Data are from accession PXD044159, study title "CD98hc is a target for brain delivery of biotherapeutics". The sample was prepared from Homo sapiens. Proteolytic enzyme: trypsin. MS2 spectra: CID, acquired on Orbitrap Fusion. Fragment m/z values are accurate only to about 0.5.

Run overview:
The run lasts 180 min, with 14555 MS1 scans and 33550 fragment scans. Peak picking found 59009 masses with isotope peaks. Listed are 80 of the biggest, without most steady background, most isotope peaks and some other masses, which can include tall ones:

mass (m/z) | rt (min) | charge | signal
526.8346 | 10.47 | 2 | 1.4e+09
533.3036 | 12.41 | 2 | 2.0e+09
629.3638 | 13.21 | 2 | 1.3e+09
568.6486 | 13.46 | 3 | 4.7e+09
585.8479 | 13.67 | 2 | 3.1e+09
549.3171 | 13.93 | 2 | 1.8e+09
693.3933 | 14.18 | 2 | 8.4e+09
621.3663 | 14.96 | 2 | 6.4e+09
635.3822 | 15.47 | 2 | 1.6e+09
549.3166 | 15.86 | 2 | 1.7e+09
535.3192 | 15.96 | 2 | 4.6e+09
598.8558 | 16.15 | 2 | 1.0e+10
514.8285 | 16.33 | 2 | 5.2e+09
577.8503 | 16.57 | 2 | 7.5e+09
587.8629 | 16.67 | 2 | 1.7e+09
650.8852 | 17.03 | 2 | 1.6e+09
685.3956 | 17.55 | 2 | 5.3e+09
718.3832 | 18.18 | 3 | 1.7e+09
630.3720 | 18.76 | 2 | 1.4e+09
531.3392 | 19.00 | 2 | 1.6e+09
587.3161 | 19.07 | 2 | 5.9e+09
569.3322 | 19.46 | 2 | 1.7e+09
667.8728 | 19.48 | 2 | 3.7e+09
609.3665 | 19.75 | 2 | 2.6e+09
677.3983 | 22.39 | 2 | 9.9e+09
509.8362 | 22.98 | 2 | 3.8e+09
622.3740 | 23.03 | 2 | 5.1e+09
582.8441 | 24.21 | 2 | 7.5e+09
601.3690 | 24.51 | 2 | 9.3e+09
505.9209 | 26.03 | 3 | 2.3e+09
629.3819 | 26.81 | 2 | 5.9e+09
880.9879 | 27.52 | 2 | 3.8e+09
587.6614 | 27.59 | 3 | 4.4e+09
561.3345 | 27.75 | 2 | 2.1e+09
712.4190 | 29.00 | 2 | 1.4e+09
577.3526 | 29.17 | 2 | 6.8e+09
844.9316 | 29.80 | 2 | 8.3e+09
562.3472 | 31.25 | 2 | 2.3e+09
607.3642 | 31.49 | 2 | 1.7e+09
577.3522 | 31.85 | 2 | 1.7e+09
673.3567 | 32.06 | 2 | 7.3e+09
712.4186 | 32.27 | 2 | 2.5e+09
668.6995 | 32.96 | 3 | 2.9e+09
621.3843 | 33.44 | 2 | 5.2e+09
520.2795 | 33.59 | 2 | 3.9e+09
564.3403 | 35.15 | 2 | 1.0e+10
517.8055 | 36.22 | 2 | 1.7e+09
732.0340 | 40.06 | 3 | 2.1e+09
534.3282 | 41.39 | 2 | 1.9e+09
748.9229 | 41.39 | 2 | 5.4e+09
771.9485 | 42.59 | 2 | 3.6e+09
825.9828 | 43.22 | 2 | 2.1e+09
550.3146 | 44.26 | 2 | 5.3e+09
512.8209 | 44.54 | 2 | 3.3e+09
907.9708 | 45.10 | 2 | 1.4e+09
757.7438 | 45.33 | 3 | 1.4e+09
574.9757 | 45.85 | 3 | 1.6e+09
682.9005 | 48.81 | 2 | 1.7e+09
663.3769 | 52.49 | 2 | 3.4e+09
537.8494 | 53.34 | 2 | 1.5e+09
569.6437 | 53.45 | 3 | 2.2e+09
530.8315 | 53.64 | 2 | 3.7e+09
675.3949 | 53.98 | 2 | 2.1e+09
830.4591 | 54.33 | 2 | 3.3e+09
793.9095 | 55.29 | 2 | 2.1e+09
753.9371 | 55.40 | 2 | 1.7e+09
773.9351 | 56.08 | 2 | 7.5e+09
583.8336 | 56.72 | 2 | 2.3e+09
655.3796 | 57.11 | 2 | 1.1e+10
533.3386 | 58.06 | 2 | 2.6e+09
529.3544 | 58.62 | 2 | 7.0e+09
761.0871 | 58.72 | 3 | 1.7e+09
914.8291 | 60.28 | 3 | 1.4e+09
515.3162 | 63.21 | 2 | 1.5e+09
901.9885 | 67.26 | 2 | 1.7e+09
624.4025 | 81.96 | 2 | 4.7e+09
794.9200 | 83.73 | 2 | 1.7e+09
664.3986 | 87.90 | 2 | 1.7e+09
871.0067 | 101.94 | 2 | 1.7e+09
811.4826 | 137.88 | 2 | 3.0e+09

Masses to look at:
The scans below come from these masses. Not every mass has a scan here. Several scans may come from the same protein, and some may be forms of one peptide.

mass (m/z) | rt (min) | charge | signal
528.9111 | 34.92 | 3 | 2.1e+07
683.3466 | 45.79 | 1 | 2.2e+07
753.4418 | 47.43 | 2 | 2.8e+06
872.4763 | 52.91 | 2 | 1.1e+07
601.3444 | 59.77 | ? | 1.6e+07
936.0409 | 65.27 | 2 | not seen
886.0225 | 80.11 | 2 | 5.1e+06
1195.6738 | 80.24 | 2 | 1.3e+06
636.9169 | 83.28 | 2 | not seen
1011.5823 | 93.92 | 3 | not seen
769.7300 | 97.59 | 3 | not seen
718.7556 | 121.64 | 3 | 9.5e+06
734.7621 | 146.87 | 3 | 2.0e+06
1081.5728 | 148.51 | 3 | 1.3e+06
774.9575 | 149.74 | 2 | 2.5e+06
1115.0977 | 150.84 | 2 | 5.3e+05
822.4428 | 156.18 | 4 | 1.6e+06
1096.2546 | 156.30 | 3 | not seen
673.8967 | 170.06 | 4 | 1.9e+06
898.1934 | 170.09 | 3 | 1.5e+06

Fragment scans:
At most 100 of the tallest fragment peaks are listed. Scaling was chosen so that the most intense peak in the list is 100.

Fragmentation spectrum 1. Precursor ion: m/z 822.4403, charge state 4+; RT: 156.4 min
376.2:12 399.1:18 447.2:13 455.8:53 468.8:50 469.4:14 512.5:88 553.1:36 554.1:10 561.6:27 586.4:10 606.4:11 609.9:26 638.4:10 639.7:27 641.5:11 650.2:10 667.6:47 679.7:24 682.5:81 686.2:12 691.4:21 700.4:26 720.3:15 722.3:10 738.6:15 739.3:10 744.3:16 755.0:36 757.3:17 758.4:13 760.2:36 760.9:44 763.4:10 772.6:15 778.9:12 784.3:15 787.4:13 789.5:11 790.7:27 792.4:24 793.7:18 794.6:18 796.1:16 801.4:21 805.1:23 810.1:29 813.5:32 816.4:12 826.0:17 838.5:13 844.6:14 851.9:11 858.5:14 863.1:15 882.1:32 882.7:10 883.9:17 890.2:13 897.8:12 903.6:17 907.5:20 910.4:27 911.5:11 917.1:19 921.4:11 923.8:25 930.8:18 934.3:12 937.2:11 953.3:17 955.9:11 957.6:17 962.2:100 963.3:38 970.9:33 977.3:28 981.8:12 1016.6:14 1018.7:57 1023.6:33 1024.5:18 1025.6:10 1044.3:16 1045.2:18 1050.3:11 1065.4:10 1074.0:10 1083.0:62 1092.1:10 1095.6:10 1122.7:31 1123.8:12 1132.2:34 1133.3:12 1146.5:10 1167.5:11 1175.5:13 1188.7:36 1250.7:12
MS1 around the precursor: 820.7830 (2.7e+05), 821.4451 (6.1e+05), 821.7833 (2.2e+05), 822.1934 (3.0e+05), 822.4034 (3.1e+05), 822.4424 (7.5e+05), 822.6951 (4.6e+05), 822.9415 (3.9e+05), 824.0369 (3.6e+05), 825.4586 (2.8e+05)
Interpreted peaks: {"376.2": "y1", "468.8": "y6²⁺", "553.1": "y8²⁺", "586.4": "b3", "667.6": "y10²⁺", "700.4": "b4", "882.1": "y13²⁺", "910.4": "b6", "911.5": "b6 M+1", "962.2": "y14²⁺", "977.3": "b14²⁺", "1018.7": "y15²⁺", "1023.6": "b7", "1024.5": "b7 M+1", "1122.7": "b8", "1123.8": "b8 M+1", "1132.2": "y17²⁺", "1188.7": "y18²⁺", "1250.7": "b9"}
First choice: (tmt)-DLQNPIIVQLC(cam)DQWDNPAPVQHVK(tmt) via the M+1 peak - 85%
Protein: Structural maintenance of chromosomes flexible hinge domain-containing protein 1 (SMCHD1, A6NHR9)

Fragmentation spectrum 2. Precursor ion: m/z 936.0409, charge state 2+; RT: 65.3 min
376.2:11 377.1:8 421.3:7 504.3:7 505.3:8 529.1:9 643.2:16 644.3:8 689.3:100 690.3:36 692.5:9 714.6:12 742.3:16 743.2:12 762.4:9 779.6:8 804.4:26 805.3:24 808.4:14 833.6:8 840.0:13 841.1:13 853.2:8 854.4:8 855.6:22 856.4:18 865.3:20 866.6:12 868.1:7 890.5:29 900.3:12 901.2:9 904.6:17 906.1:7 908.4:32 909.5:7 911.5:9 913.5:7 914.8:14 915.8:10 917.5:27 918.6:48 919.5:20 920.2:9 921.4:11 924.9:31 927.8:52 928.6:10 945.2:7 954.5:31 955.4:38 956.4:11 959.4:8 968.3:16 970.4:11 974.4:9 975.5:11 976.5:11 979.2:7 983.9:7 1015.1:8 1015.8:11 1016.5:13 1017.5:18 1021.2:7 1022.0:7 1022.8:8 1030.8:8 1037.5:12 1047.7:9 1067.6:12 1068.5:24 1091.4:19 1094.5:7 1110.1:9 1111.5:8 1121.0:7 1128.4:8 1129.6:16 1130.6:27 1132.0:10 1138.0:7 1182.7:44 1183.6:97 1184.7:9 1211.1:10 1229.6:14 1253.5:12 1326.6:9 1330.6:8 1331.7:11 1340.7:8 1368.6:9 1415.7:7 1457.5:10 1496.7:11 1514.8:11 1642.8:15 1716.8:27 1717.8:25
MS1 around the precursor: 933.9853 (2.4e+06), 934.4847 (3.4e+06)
Interpreted peaks: {"376.2": "y1", "504.3": "y2", "529.1": "b4", "643.2": "b5", "644.3": "b5 M+1", "689.3": "y4", "690.3": "y4 M+1", "742.3": "b6", "804.4": "y5", "855.6": "b7", "917.5": "y6", "954.5": "b8", "1016.5": "y7", "1067.6": "b9", "1129.6": "y8", "1182.7": "b10"}
First choice: (tmt)-GAGNNVLVIDGQQK(tmt) - 99%
Protein: Zinc finger MYM-type protein 2 (ZMYM2, Q9UBW7)

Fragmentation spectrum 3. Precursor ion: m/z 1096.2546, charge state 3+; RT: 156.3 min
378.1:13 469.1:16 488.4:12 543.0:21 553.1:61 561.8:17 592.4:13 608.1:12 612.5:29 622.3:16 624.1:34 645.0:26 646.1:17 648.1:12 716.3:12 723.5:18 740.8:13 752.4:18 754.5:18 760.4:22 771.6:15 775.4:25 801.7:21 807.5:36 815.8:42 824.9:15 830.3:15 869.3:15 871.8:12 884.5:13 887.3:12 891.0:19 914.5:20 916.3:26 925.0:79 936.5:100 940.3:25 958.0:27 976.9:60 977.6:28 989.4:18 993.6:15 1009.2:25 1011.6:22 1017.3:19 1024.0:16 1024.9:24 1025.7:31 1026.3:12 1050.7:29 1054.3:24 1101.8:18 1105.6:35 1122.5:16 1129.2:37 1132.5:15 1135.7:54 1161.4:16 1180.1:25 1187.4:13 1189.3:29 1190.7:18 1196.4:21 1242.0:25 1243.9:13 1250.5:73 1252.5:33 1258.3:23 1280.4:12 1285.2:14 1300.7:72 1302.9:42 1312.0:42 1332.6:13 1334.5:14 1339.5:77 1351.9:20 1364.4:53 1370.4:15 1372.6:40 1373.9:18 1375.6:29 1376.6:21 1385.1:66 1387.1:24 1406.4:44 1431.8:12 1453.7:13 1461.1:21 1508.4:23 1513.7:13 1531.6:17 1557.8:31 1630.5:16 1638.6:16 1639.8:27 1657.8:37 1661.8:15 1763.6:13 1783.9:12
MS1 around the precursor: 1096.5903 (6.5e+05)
Interpreted peaks: {"553.1": "y8²⁺", "612.5": "y3", "723.5": "y4-NH3", "936.5": "y6", "976.9": "b14²⁺", "1025.7": "b15-H2O²⁺", "1122.5": "b8", "1132.5": "y17²⁺", "1250.5": "b9", "1406.4": "b22²⁺"}
First choice: (tmt)-DLQNPIIVQLC(cam)DQWDNPAPVQHVK(tmt) via the M+1 peak - 65%; or (tmt)-DLQNPIIVQLC(cam)DQ(deam)WDNPAPVQHVK(tmt) - 20%
Protein: Structural maintenance of chromosomes flexible hinge domain-containing protein 1 (SMCHD1, A6NHR9)

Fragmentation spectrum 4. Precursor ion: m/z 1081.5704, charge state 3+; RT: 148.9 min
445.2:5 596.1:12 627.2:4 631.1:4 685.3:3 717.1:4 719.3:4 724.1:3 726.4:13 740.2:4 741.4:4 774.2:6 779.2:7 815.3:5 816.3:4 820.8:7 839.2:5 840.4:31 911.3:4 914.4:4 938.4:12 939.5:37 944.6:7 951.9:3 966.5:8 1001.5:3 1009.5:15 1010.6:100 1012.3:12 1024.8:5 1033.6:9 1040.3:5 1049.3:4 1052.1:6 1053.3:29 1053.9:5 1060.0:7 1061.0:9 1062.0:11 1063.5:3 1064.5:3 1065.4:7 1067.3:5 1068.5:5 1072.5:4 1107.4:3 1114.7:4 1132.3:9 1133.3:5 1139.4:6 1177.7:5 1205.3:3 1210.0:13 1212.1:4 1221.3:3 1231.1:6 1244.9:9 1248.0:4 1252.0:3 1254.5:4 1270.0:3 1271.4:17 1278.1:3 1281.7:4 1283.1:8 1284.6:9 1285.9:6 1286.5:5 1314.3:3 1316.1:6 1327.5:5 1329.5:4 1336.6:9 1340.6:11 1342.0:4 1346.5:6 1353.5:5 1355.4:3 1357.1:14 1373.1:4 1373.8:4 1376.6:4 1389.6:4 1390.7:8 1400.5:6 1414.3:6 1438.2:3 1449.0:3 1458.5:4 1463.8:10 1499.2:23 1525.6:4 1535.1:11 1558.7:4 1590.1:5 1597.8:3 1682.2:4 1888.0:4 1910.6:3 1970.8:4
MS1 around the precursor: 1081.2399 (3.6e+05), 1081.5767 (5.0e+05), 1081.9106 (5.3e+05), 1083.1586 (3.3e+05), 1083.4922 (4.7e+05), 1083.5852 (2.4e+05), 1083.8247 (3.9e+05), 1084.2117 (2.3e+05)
Interpreted peaks: {"445.2": "y4", "944.6": "y9", "1001.5": "b7", "1072.5": "b8", "1114.7": "y11", "1271.4": "b22²⁺", "1284.6": "b10", "1336.6": "y26²⁺", "1463.8": "b26²⁺", "1499.2": "b27²⁺", "1535.1": "b28²⁺", "1558.7": "y15", "1597.8": "b13"}
First choice: (tmt)-VQNTSLEAIVQNASSDNQGIQ(deam)LSAVQAAR - 70%; or (tmt)-VQNTSLEAIVQNASSDNQGIQLSAVQ(deam)AAR - 5%
Protein: Importin subunit alpha-3 (KPNA4, O00629), if the peptide is right

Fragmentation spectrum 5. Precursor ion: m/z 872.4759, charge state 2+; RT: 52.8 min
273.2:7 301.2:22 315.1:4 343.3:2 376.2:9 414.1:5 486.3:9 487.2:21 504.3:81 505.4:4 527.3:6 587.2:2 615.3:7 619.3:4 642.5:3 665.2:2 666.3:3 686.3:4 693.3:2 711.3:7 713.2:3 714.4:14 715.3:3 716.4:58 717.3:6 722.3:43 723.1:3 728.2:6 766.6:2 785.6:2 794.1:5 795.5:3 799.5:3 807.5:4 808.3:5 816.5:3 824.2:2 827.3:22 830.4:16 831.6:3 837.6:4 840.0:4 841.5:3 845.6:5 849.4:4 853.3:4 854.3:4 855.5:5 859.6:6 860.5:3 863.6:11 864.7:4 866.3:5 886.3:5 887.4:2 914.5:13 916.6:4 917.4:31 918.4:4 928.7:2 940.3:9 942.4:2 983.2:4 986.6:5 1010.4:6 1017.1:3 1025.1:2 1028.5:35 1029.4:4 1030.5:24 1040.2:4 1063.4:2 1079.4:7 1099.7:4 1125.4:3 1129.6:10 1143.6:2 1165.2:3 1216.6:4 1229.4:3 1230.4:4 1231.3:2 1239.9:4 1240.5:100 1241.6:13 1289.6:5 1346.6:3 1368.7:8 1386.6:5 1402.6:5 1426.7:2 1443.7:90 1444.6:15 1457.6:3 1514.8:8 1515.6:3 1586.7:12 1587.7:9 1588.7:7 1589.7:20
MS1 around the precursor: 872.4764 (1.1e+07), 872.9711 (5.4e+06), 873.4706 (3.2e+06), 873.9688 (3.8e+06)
Interpreted peaks: {"273.2": "a1", "301.2": "b1", "376.2": "y1", "486.3": "y2-H2O", "487.2": "y2-NH3", "504.3": "y2", "505.4": "y2 M+1", "587.2": "a4", "615.3": "b4", "619.3": "y3", "686.3": "a5", "714.4": "b5", "715.3": "b5 M+1", "716.4": "y4", "717.3": "y4 M+1", "722.3": "y11²⁺", "827.3": "b6", "830.4": "y5", "831.6": "y5 M+1", "863.6": "p-H2O²⁺", "914.5": "b7", "917.4": "y6", "918.4": "y6 M+1", "1010.4": "b8-H2O", "1028.5": "b8", "1029.4": "b8 M+1", "1030.5": "y7", "1129.6": "y8", "1240.5": "b10", "1241.6": "b10 M+1", "1289.6": "y9", "1346.6": "y10", "1368.7": "b11", "1426.7": "y11-NH3", "1443.7": "y11", "1444.6": "y11 M+1"}
First choice: (tmt)-APGC(cam)VLSNPDQK(tmt) - 99%
Protein: Nuclear factor 1 C-type (NFIC, P08651)

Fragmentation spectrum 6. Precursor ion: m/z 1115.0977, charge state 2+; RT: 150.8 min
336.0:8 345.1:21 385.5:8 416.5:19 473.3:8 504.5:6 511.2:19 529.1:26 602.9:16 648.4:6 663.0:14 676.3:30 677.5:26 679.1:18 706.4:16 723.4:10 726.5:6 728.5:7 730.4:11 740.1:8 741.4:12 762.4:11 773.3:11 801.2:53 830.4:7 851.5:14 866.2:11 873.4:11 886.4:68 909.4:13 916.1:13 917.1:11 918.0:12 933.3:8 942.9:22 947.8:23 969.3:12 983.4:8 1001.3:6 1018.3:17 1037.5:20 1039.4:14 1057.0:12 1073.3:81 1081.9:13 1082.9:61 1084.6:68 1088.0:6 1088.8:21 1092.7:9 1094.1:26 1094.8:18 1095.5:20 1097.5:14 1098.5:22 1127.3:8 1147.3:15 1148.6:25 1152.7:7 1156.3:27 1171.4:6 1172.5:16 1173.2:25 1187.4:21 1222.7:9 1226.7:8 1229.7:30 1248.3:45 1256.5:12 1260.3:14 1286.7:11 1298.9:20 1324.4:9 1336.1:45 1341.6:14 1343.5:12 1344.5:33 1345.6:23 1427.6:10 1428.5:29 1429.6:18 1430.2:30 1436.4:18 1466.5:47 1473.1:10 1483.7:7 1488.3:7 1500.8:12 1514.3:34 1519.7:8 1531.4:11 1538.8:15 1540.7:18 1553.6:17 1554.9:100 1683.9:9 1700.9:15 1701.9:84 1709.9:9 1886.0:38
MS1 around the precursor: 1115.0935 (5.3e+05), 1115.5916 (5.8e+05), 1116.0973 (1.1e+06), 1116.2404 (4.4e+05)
Interpreted peaks: {"345.1": "b1", "473.3": "y2", "511.2": "b3-H2O", "529.1": "b3", "648.4": "a4", "676.3": "b4", "730.4": "y4", "773.3": "b5", "801.2": "y5", "886.4": "b6", "916.1": "y6", "942.9": "y15²⁺", "983.4": "b7", "1147.3": "y8", "1343.5": "y10", "1428.5": "b11", "1429.6": "b11 M+1", "1553.6": "y12", "1700.9": "y13"}
First choice: (tmt)-DAIFPIPVAC(cam)DAPC(cam)PK(tmt) - 99%
Protein: Thrombospondin type-1 domain-containing protein 7A (THSD7A, Q9UPZ6)

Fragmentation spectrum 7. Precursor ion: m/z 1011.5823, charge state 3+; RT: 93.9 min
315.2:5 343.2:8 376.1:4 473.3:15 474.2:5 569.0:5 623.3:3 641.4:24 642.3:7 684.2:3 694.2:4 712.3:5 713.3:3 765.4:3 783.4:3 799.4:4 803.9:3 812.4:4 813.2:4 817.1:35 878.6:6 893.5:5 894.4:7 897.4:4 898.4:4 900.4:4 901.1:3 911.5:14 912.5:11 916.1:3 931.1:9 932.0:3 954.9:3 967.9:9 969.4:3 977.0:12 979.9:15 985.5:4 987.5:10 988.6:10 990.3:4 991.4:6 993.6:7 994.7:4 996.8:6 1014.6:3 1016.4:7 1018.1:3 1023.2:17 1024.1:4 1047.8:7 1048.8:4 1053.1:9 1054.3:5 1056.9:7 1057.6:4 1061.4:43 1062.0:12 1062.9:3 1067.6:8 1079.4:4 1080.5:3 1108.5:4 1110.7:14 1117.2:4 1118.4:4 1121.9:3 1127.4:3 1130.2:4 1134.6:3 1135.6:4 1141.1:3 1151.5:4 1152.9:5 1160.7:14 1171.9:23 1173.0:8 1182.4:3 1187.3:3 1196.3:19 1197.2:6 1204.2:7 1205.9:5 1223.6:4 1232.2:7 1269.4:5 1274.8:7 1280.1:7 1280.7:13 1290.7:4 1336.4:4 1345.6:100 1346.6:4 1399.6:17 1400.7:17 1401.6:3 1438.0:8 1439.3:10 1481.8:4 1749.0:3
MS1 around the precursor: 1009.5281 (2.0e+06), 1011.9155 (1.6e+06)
Interpreted peaks: {"315.2": "a1", "343.2": "b1", "473.3": "y2", "474.2": "y2 M+1", "641.4": "y4", "642.3": "y4 M+1", "712.3": "y5", "713.3": "y5 M+1", "799.4": "y6", "812.4": "b5", "817.1": "b11²⁺", "893.5": "b6-H2O", "894.4": "b6-NH3", "911.5": "b6", "977.0": "y15²⁺", "987.5": "y8", "1023.2": "b15²⁺", "1061.4": "y17²⁺", "1110.7": "y18²⁺", "1117.2": "b17²⁺", "1160.7": "b18²⁺", "1196.3": "b19²⁺", "1232.2": "y20²⁺", "1345.6": "y22²⁺", "1399.6": "y12", "1400.7": "y12 M+1"}
First choice: (tmt)-IPENEVPAPVK(tmt)PVTDSTSAPAPK(tmt) via the M+1 peak - 90%
Protein: Intersectin-1 (ITSN1, Q15811)

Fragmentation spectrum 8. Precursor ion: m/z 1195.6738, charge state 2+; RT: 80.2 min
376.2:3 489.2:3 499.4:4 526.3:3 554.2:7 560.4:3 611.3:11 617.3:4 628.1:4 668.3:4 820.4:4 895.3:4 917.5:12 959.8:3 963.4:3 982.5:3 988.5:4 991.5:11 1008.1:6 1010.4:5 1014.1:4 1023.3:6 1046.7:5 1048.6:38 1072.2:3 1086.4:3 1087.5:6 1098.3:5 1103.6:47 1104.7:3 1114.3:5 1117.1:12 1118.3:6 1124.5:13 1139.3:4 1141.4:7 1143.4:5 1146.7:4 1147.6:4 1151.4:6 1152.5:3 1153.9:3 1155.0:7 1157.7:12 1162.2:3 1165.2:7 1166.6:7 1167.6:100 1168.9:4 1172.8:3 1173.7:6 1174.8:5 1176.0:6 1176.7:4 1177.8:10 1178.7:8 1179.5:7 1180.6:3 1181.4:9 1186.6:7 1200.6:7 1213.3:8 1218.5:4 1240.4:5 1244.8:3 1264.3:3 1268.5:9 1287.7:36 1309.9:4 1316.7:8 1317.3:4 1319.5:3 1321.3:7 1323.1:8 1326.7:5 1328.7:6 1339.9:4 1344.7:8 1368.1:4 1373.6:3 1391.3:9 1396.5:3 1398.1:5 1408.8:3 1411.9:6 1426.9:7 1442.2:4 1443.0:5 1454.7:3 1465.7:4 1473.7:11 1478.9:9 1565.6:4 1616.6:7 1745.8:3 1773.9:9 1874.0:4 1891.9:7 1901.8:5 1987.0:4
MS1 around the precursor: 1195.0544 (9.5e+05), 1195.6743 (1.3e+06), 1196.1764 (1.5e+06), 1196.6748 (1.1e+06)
Interpreted peaks: {"376.2": "y1", "489.2": "y2", "499.4": "b2", "617.3": "y3", "917.5": "y6", "988.5": "b6", "1046.7": "y7", "1103.6": "b7", "1104.7": "b7 M+1", "1157.7": "y8-NH3", "1186.6": "p-H2O²⁺", "1287.7": "y9", "1316.7": "a9", "1326.7": "b9-H2O", "1344.7": "b9", "1473.7": "b10", "1773.9": "b13", "1891.9": "y14", "1987.0": "a15"}
First choice: (tmt)-LRPQTYDLQESNVQLK(tmt) - 99%
Protein: Septin-8 (SEPTIN8, Q92599)

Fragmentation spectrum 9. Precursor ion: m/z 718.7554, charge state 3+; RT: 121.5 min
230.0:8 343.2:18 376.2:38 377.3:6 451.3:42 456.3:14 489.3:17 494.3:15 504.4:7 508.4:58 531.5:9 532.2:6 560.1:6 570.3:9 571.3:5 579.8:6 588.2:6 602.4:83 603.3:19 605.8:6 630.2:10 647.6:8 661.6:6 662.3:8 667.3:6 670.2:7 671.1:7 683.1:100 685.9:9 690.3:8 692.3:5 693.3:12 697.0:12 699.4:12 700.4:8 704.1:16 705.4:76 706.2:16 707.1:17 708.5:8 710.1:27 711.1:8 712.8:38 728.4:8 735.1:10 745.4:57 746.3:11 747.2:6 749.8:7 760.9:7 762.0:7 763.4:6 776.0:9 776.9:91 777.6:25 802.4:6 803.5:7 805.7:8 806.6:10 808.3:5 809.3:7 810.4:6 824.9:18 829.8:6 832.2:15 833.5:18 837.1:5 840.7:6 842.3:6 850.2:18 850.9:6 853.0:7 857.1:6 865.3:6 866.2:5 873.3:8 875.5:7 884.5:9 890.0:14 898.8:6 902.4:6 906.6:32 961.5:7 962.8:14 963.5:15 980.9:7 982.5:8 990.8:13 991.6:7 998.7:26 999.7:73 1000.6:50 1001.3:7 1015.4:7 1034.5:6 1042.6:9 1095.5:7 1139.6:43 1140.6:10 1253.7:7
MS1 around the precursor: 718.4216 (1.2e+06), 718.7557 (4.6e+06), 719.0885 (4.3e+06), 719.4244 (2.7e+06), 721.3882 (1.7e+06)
Interpreted peaks: {"343.2": "b1", "376.2": "y1", "377.3": "y1 M+1", "451.3": "b6²⁺", "456.3": "b2", "489.3": "y2", "508.4": "b7²⁺", "570.3": "y8²⁺", "602.4": "y3", "603.3": "y3 M+1", "630.2": "b4", "662.3": "b10²⁺", "699.4": "y4-H2O", "705.4": "y10²⁺", "712.8": "p-H2O³⁺", "745.4": "b5", "746.3": "b5 M+1", "776.9": "b12²⁺", "806.6": "y12²⁺", "824.9": "b13-NH3²⁺ or b13-H2O²⁺", "833.5": "b13²⁺", "850.2": "y13²⁺", "884.5": "b6-NH3", "890.0": "b14²⁺", "906.6": "y14²⁺", "1042.6": "y7", "1139.6": "y8", "1140.6": "y8 M+1", "1253.7": "y9"}
First choice: (tmt)-LLSSDRNPPIDDLIK(tmt) - 99%
Protein: Importin subunit alpha-3 (KPNA4, O00629) (or a close relative)

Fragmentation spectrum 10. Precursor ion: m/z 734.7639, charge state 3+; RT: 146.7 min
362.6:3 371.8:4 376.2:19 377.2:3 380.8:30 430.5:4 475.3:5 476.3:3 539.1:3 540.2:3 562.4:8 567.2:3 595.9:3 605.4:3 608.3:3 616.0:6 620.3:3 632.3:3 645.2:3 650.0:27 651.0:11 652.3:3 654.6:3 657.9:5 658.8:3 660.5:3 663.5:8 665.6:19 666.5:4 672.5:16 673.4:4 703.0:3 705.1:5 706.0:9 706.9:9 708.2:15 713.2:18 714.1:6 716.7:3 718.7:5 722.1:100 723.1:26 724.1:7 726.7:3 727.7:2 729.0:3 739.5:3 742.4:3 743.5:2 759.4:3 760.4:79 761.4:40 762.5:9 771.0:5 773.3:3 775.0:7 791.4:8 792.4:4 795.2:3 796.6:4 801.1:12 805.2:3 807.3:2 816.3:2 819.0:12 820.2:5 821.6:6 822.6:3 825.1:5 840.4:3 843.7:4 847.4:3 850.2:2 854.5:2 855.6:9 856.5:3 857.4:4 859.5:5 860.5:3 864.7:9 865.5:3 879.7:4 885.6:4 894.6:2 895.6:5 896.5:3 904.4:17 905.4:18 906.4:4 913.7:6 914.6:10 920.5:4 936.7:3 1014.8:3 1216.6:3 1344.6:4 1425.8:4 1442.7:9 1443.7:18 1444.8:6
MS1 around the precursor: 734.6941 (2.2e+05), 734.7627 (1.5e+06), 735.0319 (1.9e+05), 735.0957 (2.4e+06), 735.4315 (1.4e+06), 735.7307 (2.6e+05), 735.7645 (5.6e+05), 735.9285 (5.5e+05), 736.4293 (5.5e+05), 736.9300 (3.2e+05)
Interpreted peaks: {"376.2": "y1", "377.2": "y1 M+1", "380.8": "y5²⁺", "562.4": "y3", "650.0": "y10²⁺", "663.5": "y4 or b12-H2O²⁺", "672.5": "b12²⁺", "713.2": "b13-H2O²⁺ or b13-NH3²⁺", "722.1": "b13²⁺", "742.4": "y5-H2O", "760.4": "y5", "761.4": "y5 M+1", "773.3": "b7-H2O", "791.4": "b7 or y13²⁺", "855.6": "y14²⁺ or b16-H2O²⁺", "859.5": "y6", "860.5": "y6 M+1", "864.7": "b16²⁺", "904.4": "b8", "905.4": "b17-NH3²⁺ or b17-H2O²⁺", "1442.7": "b13"}
First choice: EHLLQGLLPDVQVPTSVK(tmt) - 99%
Protein: Structural maintenance of chromosomes flexible hinge domain-containing protein 1 (SMCHD1, A6NHR9)

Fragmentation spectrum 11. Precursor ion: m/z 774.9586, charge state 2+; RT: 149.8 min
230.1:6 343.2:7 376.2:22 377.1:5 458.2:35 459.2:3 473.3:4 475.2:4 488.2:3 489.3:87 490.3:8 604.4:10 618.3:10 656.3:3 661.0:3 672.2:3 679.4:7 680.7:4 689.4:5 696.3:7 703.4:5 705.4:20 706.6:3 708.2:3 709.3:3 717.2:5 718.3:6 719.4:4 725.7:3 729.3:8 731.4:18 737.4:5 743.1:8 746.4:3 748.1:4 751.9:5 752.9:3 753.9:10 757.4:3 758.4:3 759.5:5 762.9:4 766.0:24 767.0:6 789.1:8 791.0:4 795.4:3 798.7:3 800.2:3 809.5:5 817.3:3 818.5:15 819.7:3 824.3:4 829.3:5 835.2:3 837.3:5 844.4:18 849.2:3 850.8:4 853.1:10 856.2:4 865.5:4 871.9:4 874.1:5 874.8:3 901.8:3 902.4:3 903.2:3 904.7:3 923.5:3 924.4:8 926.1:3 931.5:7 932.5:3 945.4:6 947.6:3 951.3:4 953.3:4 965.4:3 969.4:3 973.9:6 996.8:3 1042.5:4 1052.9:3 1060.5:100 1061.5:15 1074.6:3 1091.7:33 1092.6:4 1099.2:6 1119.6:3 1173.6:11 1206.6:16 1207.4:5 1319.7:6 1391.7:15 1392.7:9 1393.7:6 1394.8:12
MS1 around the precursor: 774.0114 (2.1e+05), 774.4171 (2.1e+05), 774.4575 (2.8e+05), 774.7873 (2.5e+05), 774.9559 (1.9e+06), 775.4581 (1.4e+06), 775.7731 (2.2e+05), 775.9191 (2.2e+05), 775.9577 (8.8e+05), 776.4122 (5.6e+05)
Interpreted peaks: {"343.2": "b1", "376.2": "y1", "377.1": "y1 M+1", "458.2": "b2", "459.2": "b2 M+1", "489.3": "y2", "490.3": "y2 M+1", "604.4": "y3", "618.3": "b3", "703.4": "a4", "705.4": "y4", "731.4": "b4", "766.0": "p-H2O²⁺", "818.5": "y5", "844.4": "b5", "931.5": "y6", "932.5": "y6 M+1", "945.4": "b6", "1042.5": "b7-H2O", "1060.5": "b7", "1061.5": "b7 M+1", "1074.6": "y7-NH3", "1091.7": "y7", "1092.6": "y7 M+1", "1173.6": "b8", "1206.6": "y8", "1207.4": "y8 M+1"}
First choice: (tmt)-LDC(cam)LITDIK(tmt) - 99%
Protein: Epoxide hydrolase 4 (EPHX4, Q8IUS5)

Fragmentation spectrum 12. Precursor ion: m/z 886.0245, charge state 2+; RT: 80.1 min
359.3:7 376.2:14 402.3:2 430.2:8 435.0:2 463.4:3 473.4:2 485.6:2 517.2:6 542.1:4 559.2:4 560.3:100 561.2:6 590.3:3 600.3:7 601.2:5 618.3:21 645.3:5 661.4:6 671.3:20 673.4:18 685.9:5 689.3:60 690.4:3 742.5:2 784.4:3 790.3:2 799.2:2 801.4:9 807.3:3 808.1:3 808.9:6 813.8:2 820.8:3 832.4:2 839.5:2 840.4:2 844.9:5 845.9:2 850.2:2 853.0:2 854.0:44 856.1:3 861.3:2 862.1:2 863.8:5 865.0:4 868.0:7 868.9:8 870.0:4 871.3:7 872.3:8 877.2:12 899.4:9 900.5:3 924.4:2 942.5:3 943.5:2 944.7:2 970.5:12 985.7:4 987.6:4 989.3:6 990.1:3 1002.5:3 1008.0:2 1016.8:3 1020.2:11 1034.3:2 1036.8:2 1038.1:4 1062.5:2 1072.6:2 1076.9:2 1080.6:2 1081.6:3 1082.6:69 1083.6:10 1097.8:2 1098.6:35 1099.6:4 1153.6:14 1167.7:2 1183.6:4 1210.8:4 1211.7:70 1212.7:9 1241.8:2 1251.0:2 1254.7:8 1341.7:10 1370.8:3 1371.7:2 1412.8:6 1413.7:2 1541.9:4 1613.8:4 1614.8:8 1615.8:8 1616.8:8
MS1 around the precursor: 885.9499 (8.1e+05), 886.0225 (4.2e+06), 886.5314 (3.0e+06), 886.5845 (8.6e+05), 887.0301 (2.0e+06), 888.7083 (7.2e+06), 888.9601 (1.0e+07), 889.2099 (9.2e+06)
Interpreted peaks: {"376.2": "y1", "402.3": "a2", "430.2": "b2", "463.4": "y2", "517.2": "b3", "560.3": "y3", "561.2": "y3 M+1", "590.3": "a4", "600.3": "b4-H2O", "618.3": "b4", "661.4": "a5", "671.3": "b5-H2O", "673.4": "y4", "689.3": "b5", "690.4": "b5 M+1", "801.4": "y5", "877.2": "p-H2O²⁺", "899.4": "b7", "900.5": "b7 M+1", "942.5": "a8", "970.5": "b8", "985.7": "y7", "1080.6": "b9-H2O", "1082.6": "y8", "1083.6": "y8 M+1", "1098.6": "b9", "1099.6": "b9 M+1", "1153.6": "y9", "1211.7": "b10", "1212.7": "b10 M+1", "1254.7": "y10", "1341.7": "y11", "1412.8": "y12", "1413.7": "y12 M+1"}
First choice: (tmt)-EASTAPLAQIPSK(tmt) - 99%
Protein: Long-chain fatty acid transport protein 1 (SLC27A1, Q6PCB7)

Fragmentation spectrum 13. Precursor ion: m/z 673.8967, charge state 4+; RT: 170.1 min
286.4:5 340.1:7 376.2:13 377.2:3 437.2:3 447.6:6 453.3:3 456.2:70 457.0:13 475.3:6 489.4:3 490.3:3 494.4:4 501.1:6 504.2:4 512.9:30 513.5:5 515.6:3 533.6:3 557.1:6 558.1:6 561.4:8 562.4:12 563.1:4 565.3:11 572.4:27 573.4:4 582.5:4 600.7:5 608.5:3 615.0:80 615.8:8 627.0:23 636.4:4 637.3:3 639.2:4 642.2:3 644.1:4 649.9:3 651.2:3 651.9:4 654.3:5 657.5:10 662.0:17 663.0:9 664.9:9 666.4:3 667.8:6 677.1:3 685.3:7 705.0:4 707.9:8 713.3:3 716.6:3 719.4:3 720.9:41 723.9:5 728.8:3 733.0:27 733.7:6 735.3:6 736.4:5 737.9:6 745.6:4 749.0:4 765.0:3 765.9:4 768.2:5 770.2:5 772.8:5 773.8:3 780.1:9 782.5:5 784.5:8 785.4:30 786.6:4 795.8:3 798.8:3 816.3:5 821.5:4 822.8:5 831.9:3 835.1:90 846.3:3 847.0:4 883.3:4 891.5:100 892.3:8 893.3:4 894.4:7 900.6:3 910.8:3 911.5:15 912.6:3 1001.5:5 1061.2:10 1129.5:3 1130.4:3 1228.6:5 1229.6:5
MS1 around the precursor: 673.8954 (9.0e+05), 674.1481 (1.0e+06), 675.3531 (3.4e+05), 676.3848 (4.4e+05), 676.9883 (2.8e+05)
Interpreted peaks: {"376.2": "y1", "377.2": "y1 M+1", "456.2": "y6²⁺", "475.3": "y2", "512.9": "y7²⁺", "562.4": "y8²⁺", "565.3": "b8²⁺", "572.4": "y3", "573.4": "y3 M+1", "615.0": "b9²⁺", "627.0": "y9²⁺", "720.9": "b11²⁺", "733.0": "y11²⁺", "785.4": "b5 or b12²⁺", "835.1": "b13²⁺", "891.5": "b14²⁺", "911.5": "y6", "912.6": "y6 M+1", "1001.5": "b7", "1061.2": "b17²⁺", "1129.5": "b8", "1228.6": "b9"}
First choice: (tmt)-TNILNSEQVIVEVLPNQPVK(tmt) - 99%
Protein: Structural maintenance of chromosomes flexible hinge domain-containing protein 1 (SMCHD1, A6NHR9)

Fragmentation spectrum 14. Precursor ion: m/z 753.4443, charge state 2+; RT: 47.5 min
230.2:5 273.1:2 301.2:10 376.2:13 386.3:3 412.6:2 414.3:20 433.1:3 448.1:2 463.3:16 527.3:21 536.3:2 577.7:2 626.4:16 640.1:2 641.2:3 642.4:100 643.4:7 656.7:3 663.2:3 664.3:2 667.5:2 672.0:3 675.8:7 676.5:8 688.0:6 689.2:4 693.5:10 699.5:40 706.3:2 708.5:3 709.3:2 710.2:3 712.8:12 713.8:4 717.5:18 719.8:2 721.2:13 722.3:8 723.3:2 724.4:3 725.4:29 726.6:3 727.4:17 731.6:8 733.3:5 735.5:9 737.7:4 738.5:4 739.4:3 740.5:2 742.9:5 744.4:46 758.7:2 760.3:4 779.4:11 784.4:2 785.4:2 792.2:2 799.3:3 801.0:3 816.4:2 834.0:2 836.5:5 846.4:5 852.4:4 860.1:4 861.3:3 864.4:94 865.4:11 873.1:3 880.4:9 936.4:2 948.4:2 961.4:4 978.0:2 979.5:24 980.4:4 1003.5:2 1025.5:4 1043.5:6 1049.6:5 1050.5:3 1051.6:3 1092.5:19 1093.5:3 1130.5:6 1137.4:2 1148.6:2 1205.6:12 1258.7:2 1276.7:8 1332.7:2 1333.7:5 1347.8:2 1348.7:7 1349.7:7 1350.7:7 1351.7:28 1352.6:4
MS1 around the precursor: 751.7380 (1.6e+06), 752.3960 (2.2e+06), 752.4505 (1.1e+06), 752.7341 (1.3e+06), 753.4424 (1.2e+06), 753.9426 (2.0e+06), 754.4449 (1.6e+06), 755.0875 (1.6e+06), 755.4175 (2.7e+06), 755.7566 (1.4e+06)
Interpreted peaks: {"273.1": "a1", "301.2": "b1", "376.2": "y1", "386.3": "a2", "414.3": "b2", "463.3": "y2", "527.3": "b3", "626.4": "y3", "642.4": "b4", "643.4": "b4 M+1", "727.4": "y4", "744.4": "p-H2O²⁺", "779.4": "b5", "846.4": "y5-H2O", "852.4": "a6", "864.4": "y5", "865.4": "y5 M+1", "880.4": "b6", "961.4": "y6-H2O", "979.5": "y6", "980.4": "y6 M+1", "1025.5": "b7-H2O", "1043.5": "b7", "1092.5": "y7", "1093.5": "y7 M+1", "1205.6": "y8"}
First choice: (tmt)-AILDHTYSK(tmt) - 90%
Protein: Actin-like protein 6B (ACTL6B, O94805)

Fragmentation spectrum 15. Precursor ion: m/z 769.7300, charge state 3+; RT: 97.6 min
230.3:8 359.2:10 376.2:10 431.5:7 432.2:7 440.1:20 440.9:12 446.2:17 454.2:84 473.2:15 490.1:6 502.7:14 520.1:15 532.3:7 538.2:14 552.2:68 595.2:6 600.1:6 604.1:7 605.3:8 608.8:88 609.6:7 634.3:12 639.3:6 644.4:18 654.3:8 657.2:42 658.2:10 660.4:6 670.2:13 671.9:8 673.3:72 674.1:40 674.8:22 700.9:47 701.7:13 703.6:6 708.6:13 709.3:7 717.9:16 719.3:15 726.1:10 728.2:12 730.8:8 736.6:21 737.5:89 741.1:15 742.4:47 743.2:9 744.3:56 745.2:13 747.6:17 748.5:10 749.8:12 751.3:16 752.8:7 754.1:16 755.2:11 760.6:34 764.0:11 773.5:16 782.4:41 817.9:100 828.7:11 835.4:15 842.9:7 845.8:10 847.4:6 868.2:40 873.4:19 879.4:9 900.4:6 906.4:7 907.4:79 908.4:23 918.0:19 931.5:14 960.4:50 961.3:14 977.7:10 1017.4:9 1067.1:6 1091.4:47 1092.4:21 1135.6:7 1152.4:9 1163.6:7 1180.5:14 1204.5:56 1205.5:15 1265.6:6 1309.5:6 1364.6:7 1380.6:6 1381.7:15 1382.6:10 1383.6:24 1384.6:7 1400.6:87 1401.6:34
Interpreted peaks: {"446.2": "b2", "454.2": "b6²⁺", "502.7": "b7²⁺", "552.2": "b8²⁺", "608.8": "b9²⁺", "639.3": "b4-H2O", "657.2": "b4", "658.2": "b4 M+1", "673.3": "y5", "674.1": "y5 M+1", "674.8": "b10²⁺", "700.9": "y12²⁺", "717.9": "b11²⁺", "742.4": "a5", "744.3": "y6", "745.2": "y6 M+1", "764.0": "p-H2O³⁺", "773.5": "b12-H2O²⁺", "782.4": "b12²⁺", "817.9": "b13²⁺", "873.4": "y7", "907.4": "b6", "908.4": "b6 M+1", "931.5": "y16²⁺", "960.4": "y8", "961.3": "y8 M+1", "1067.1": "b17²⁺", "1091.4": "y9", "1092.4": "y9 M+1", "1204.5": "y10", "1205.5": "y10 M+1", "1383.6": "y12-NH3", "1384.6": "y12-NH3 M+1", "1400.6": "y12", "1401.6": "y12 M+1"}
First choice: (tmt)-SEPNLHPVLMSEAPWNTR - 99%
Protein: Actin-like protein 6B (ACTL6B, O94805)

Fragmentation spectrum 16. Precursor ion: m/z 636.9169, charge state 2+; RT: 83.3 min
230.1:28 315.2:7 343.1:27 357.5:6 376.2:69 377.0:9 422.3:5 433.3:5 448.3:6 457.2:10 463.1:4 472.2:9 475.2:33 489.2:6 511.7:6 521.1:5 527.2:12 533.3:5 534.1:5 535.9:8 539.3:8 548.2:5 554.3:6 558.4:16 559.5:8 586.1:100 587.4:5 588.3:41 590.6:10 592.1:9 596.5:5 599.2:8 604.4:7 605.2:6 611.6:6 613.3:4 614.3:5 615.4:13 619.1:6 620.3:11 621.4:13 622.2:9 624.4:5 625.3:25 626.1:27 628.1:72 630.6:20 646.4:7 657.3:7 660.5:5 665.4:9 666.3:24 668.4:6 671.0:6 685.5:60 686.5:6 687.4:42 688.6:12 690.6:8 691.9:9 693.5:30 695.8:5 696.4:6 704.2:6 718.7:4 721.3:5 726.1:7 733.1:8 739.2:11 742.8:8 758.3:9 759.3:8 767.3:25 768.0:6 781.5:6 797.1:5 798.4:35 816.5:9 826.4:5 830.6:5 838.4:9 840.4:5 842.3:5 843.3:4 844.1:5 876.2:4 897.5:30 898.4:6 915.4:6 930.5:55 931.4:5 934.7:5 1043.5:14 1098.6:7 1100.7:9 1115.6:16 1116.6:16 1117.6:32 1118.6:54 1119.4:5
Interpreted peaks: {"315.2": "a1", "343.1": "b1", "376.2": "y1", "377.0": "y1 M+1", "457.2": "b2", "475.2": "y2", "558.4": "a3", "586.1": "b3", "588.3": "y3", "628.1": "p-H2O²⁺", "657.3": "a4", "687.4": "y4", "798.4": "b5", "816.5": "y5", "897.5": "b6", "898.4": "b6 M+1", "930.5": "y6", "931.4": "y6 M+1"}
First choice: (tmt)-LNEVLVK(tmt) - 85%; or (tmt)-LNEVIVK(tmt) - 10%
Protein: Intersectin-1 (ITSN1, Q15811) (or a close relative)

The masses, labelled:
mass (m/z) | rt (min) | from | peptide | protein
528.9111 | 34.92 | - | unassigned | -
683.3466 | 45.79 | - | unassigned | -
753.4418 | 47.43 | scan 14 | (tmt)-AILDHTYSK(tmt) | ACTL6B
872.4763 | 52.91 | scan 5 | (tmt)-APGC(cam)VLSNPDQK(tmt) | NFIC
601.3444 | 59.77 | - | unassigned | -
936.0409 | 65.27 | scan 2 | (tmt)-GAGNNVLVIDGQQK(tmt) | ZMYM2
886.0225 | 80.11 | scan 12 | (tmt)-EASTAPLAQIPSK(tmt) | SLC27A1
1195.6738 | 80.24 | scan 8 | (tmt)-LRPQTYDLQESNVQLK(tmt) | SEPTIN8
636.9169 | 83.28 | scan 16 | (tmt)-LNEVLVK(tmt) | ITSN1 (or a close relative)
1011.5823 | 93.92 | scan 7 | (tmt)-IPENEVPAPVK(tmt)PVTDSTSAPAPK(tmt) via the M+1 peak | ITSN1
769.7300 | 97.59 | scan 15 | (tmt)-SEPNLHPVLMSEAPWNTR | ACTL6B
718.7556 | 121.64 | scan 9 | (tmt)-LLSSDRNPPIDDLIK(tmt) | KPNA4 (or a close relative)
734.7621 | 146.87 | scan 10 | EHLLQGLLPDVQVPTSVK(tmt) | SMCHD1
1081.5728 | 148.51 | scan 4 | (tmt)-VQNTSLEAIVQNASSDNQGIQ(deam)LSAVQAAR (uncertain) | KPNA4, if the peptide is right
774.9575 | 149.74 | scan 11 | (tmt)-LDC(cam)LITDIK(tmt) | EPHX4
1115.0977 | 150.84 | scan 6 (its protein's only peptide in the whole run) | (tmt)-DAIFPIPVAC(cam)DAPC(cam)PK(tmt) | THSD7A (rests on one peptide)
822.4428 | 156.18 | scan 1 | (tmt)-DLQNPIIVQLC(cam)DQWDNPAPVQHVK(tmt) via the M+1 peak | SMCHD1
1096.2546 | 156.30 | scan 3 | (tmt)-DLQNPIIVQLC(cam)DQWDNPAPVQHVK(tmt) via the M+1 peak (uncertain) | SMCHD1
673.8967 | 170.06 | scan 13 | (tmt)-TNILNSEQVIVEVLPNQPVK(tmt) | SMCHD1
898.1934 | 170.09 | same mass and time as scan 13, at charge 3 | (tmt)-TNILNSEQVIVEVLPNQPVK(tmt) | SMCHD1

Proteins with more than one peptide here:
- Scans 1, 3, 10 and 13: 3 peptides of Structural maintenance of chromosomes flexible hinge domain-containing protein 1 (SMCHD1, A6NHR9). These scans cover residues 1102-1119, 1276-1299 and 1471-1490 of its 2005 residues.
- Scans 7 and 16: 2 peptides of Intersectin-1 (ITSN1, Q15811). These scans cover residues 804-826 and 1522-1528 of its 1721 residues. 1 of the peptides could also come from a close relative.
- Scans 14 and 15: 2 peptides of Actin-like protein 6B (ACTL6B, O94805). These scans cover residues 98-106 and 110-127 of its 426 residues.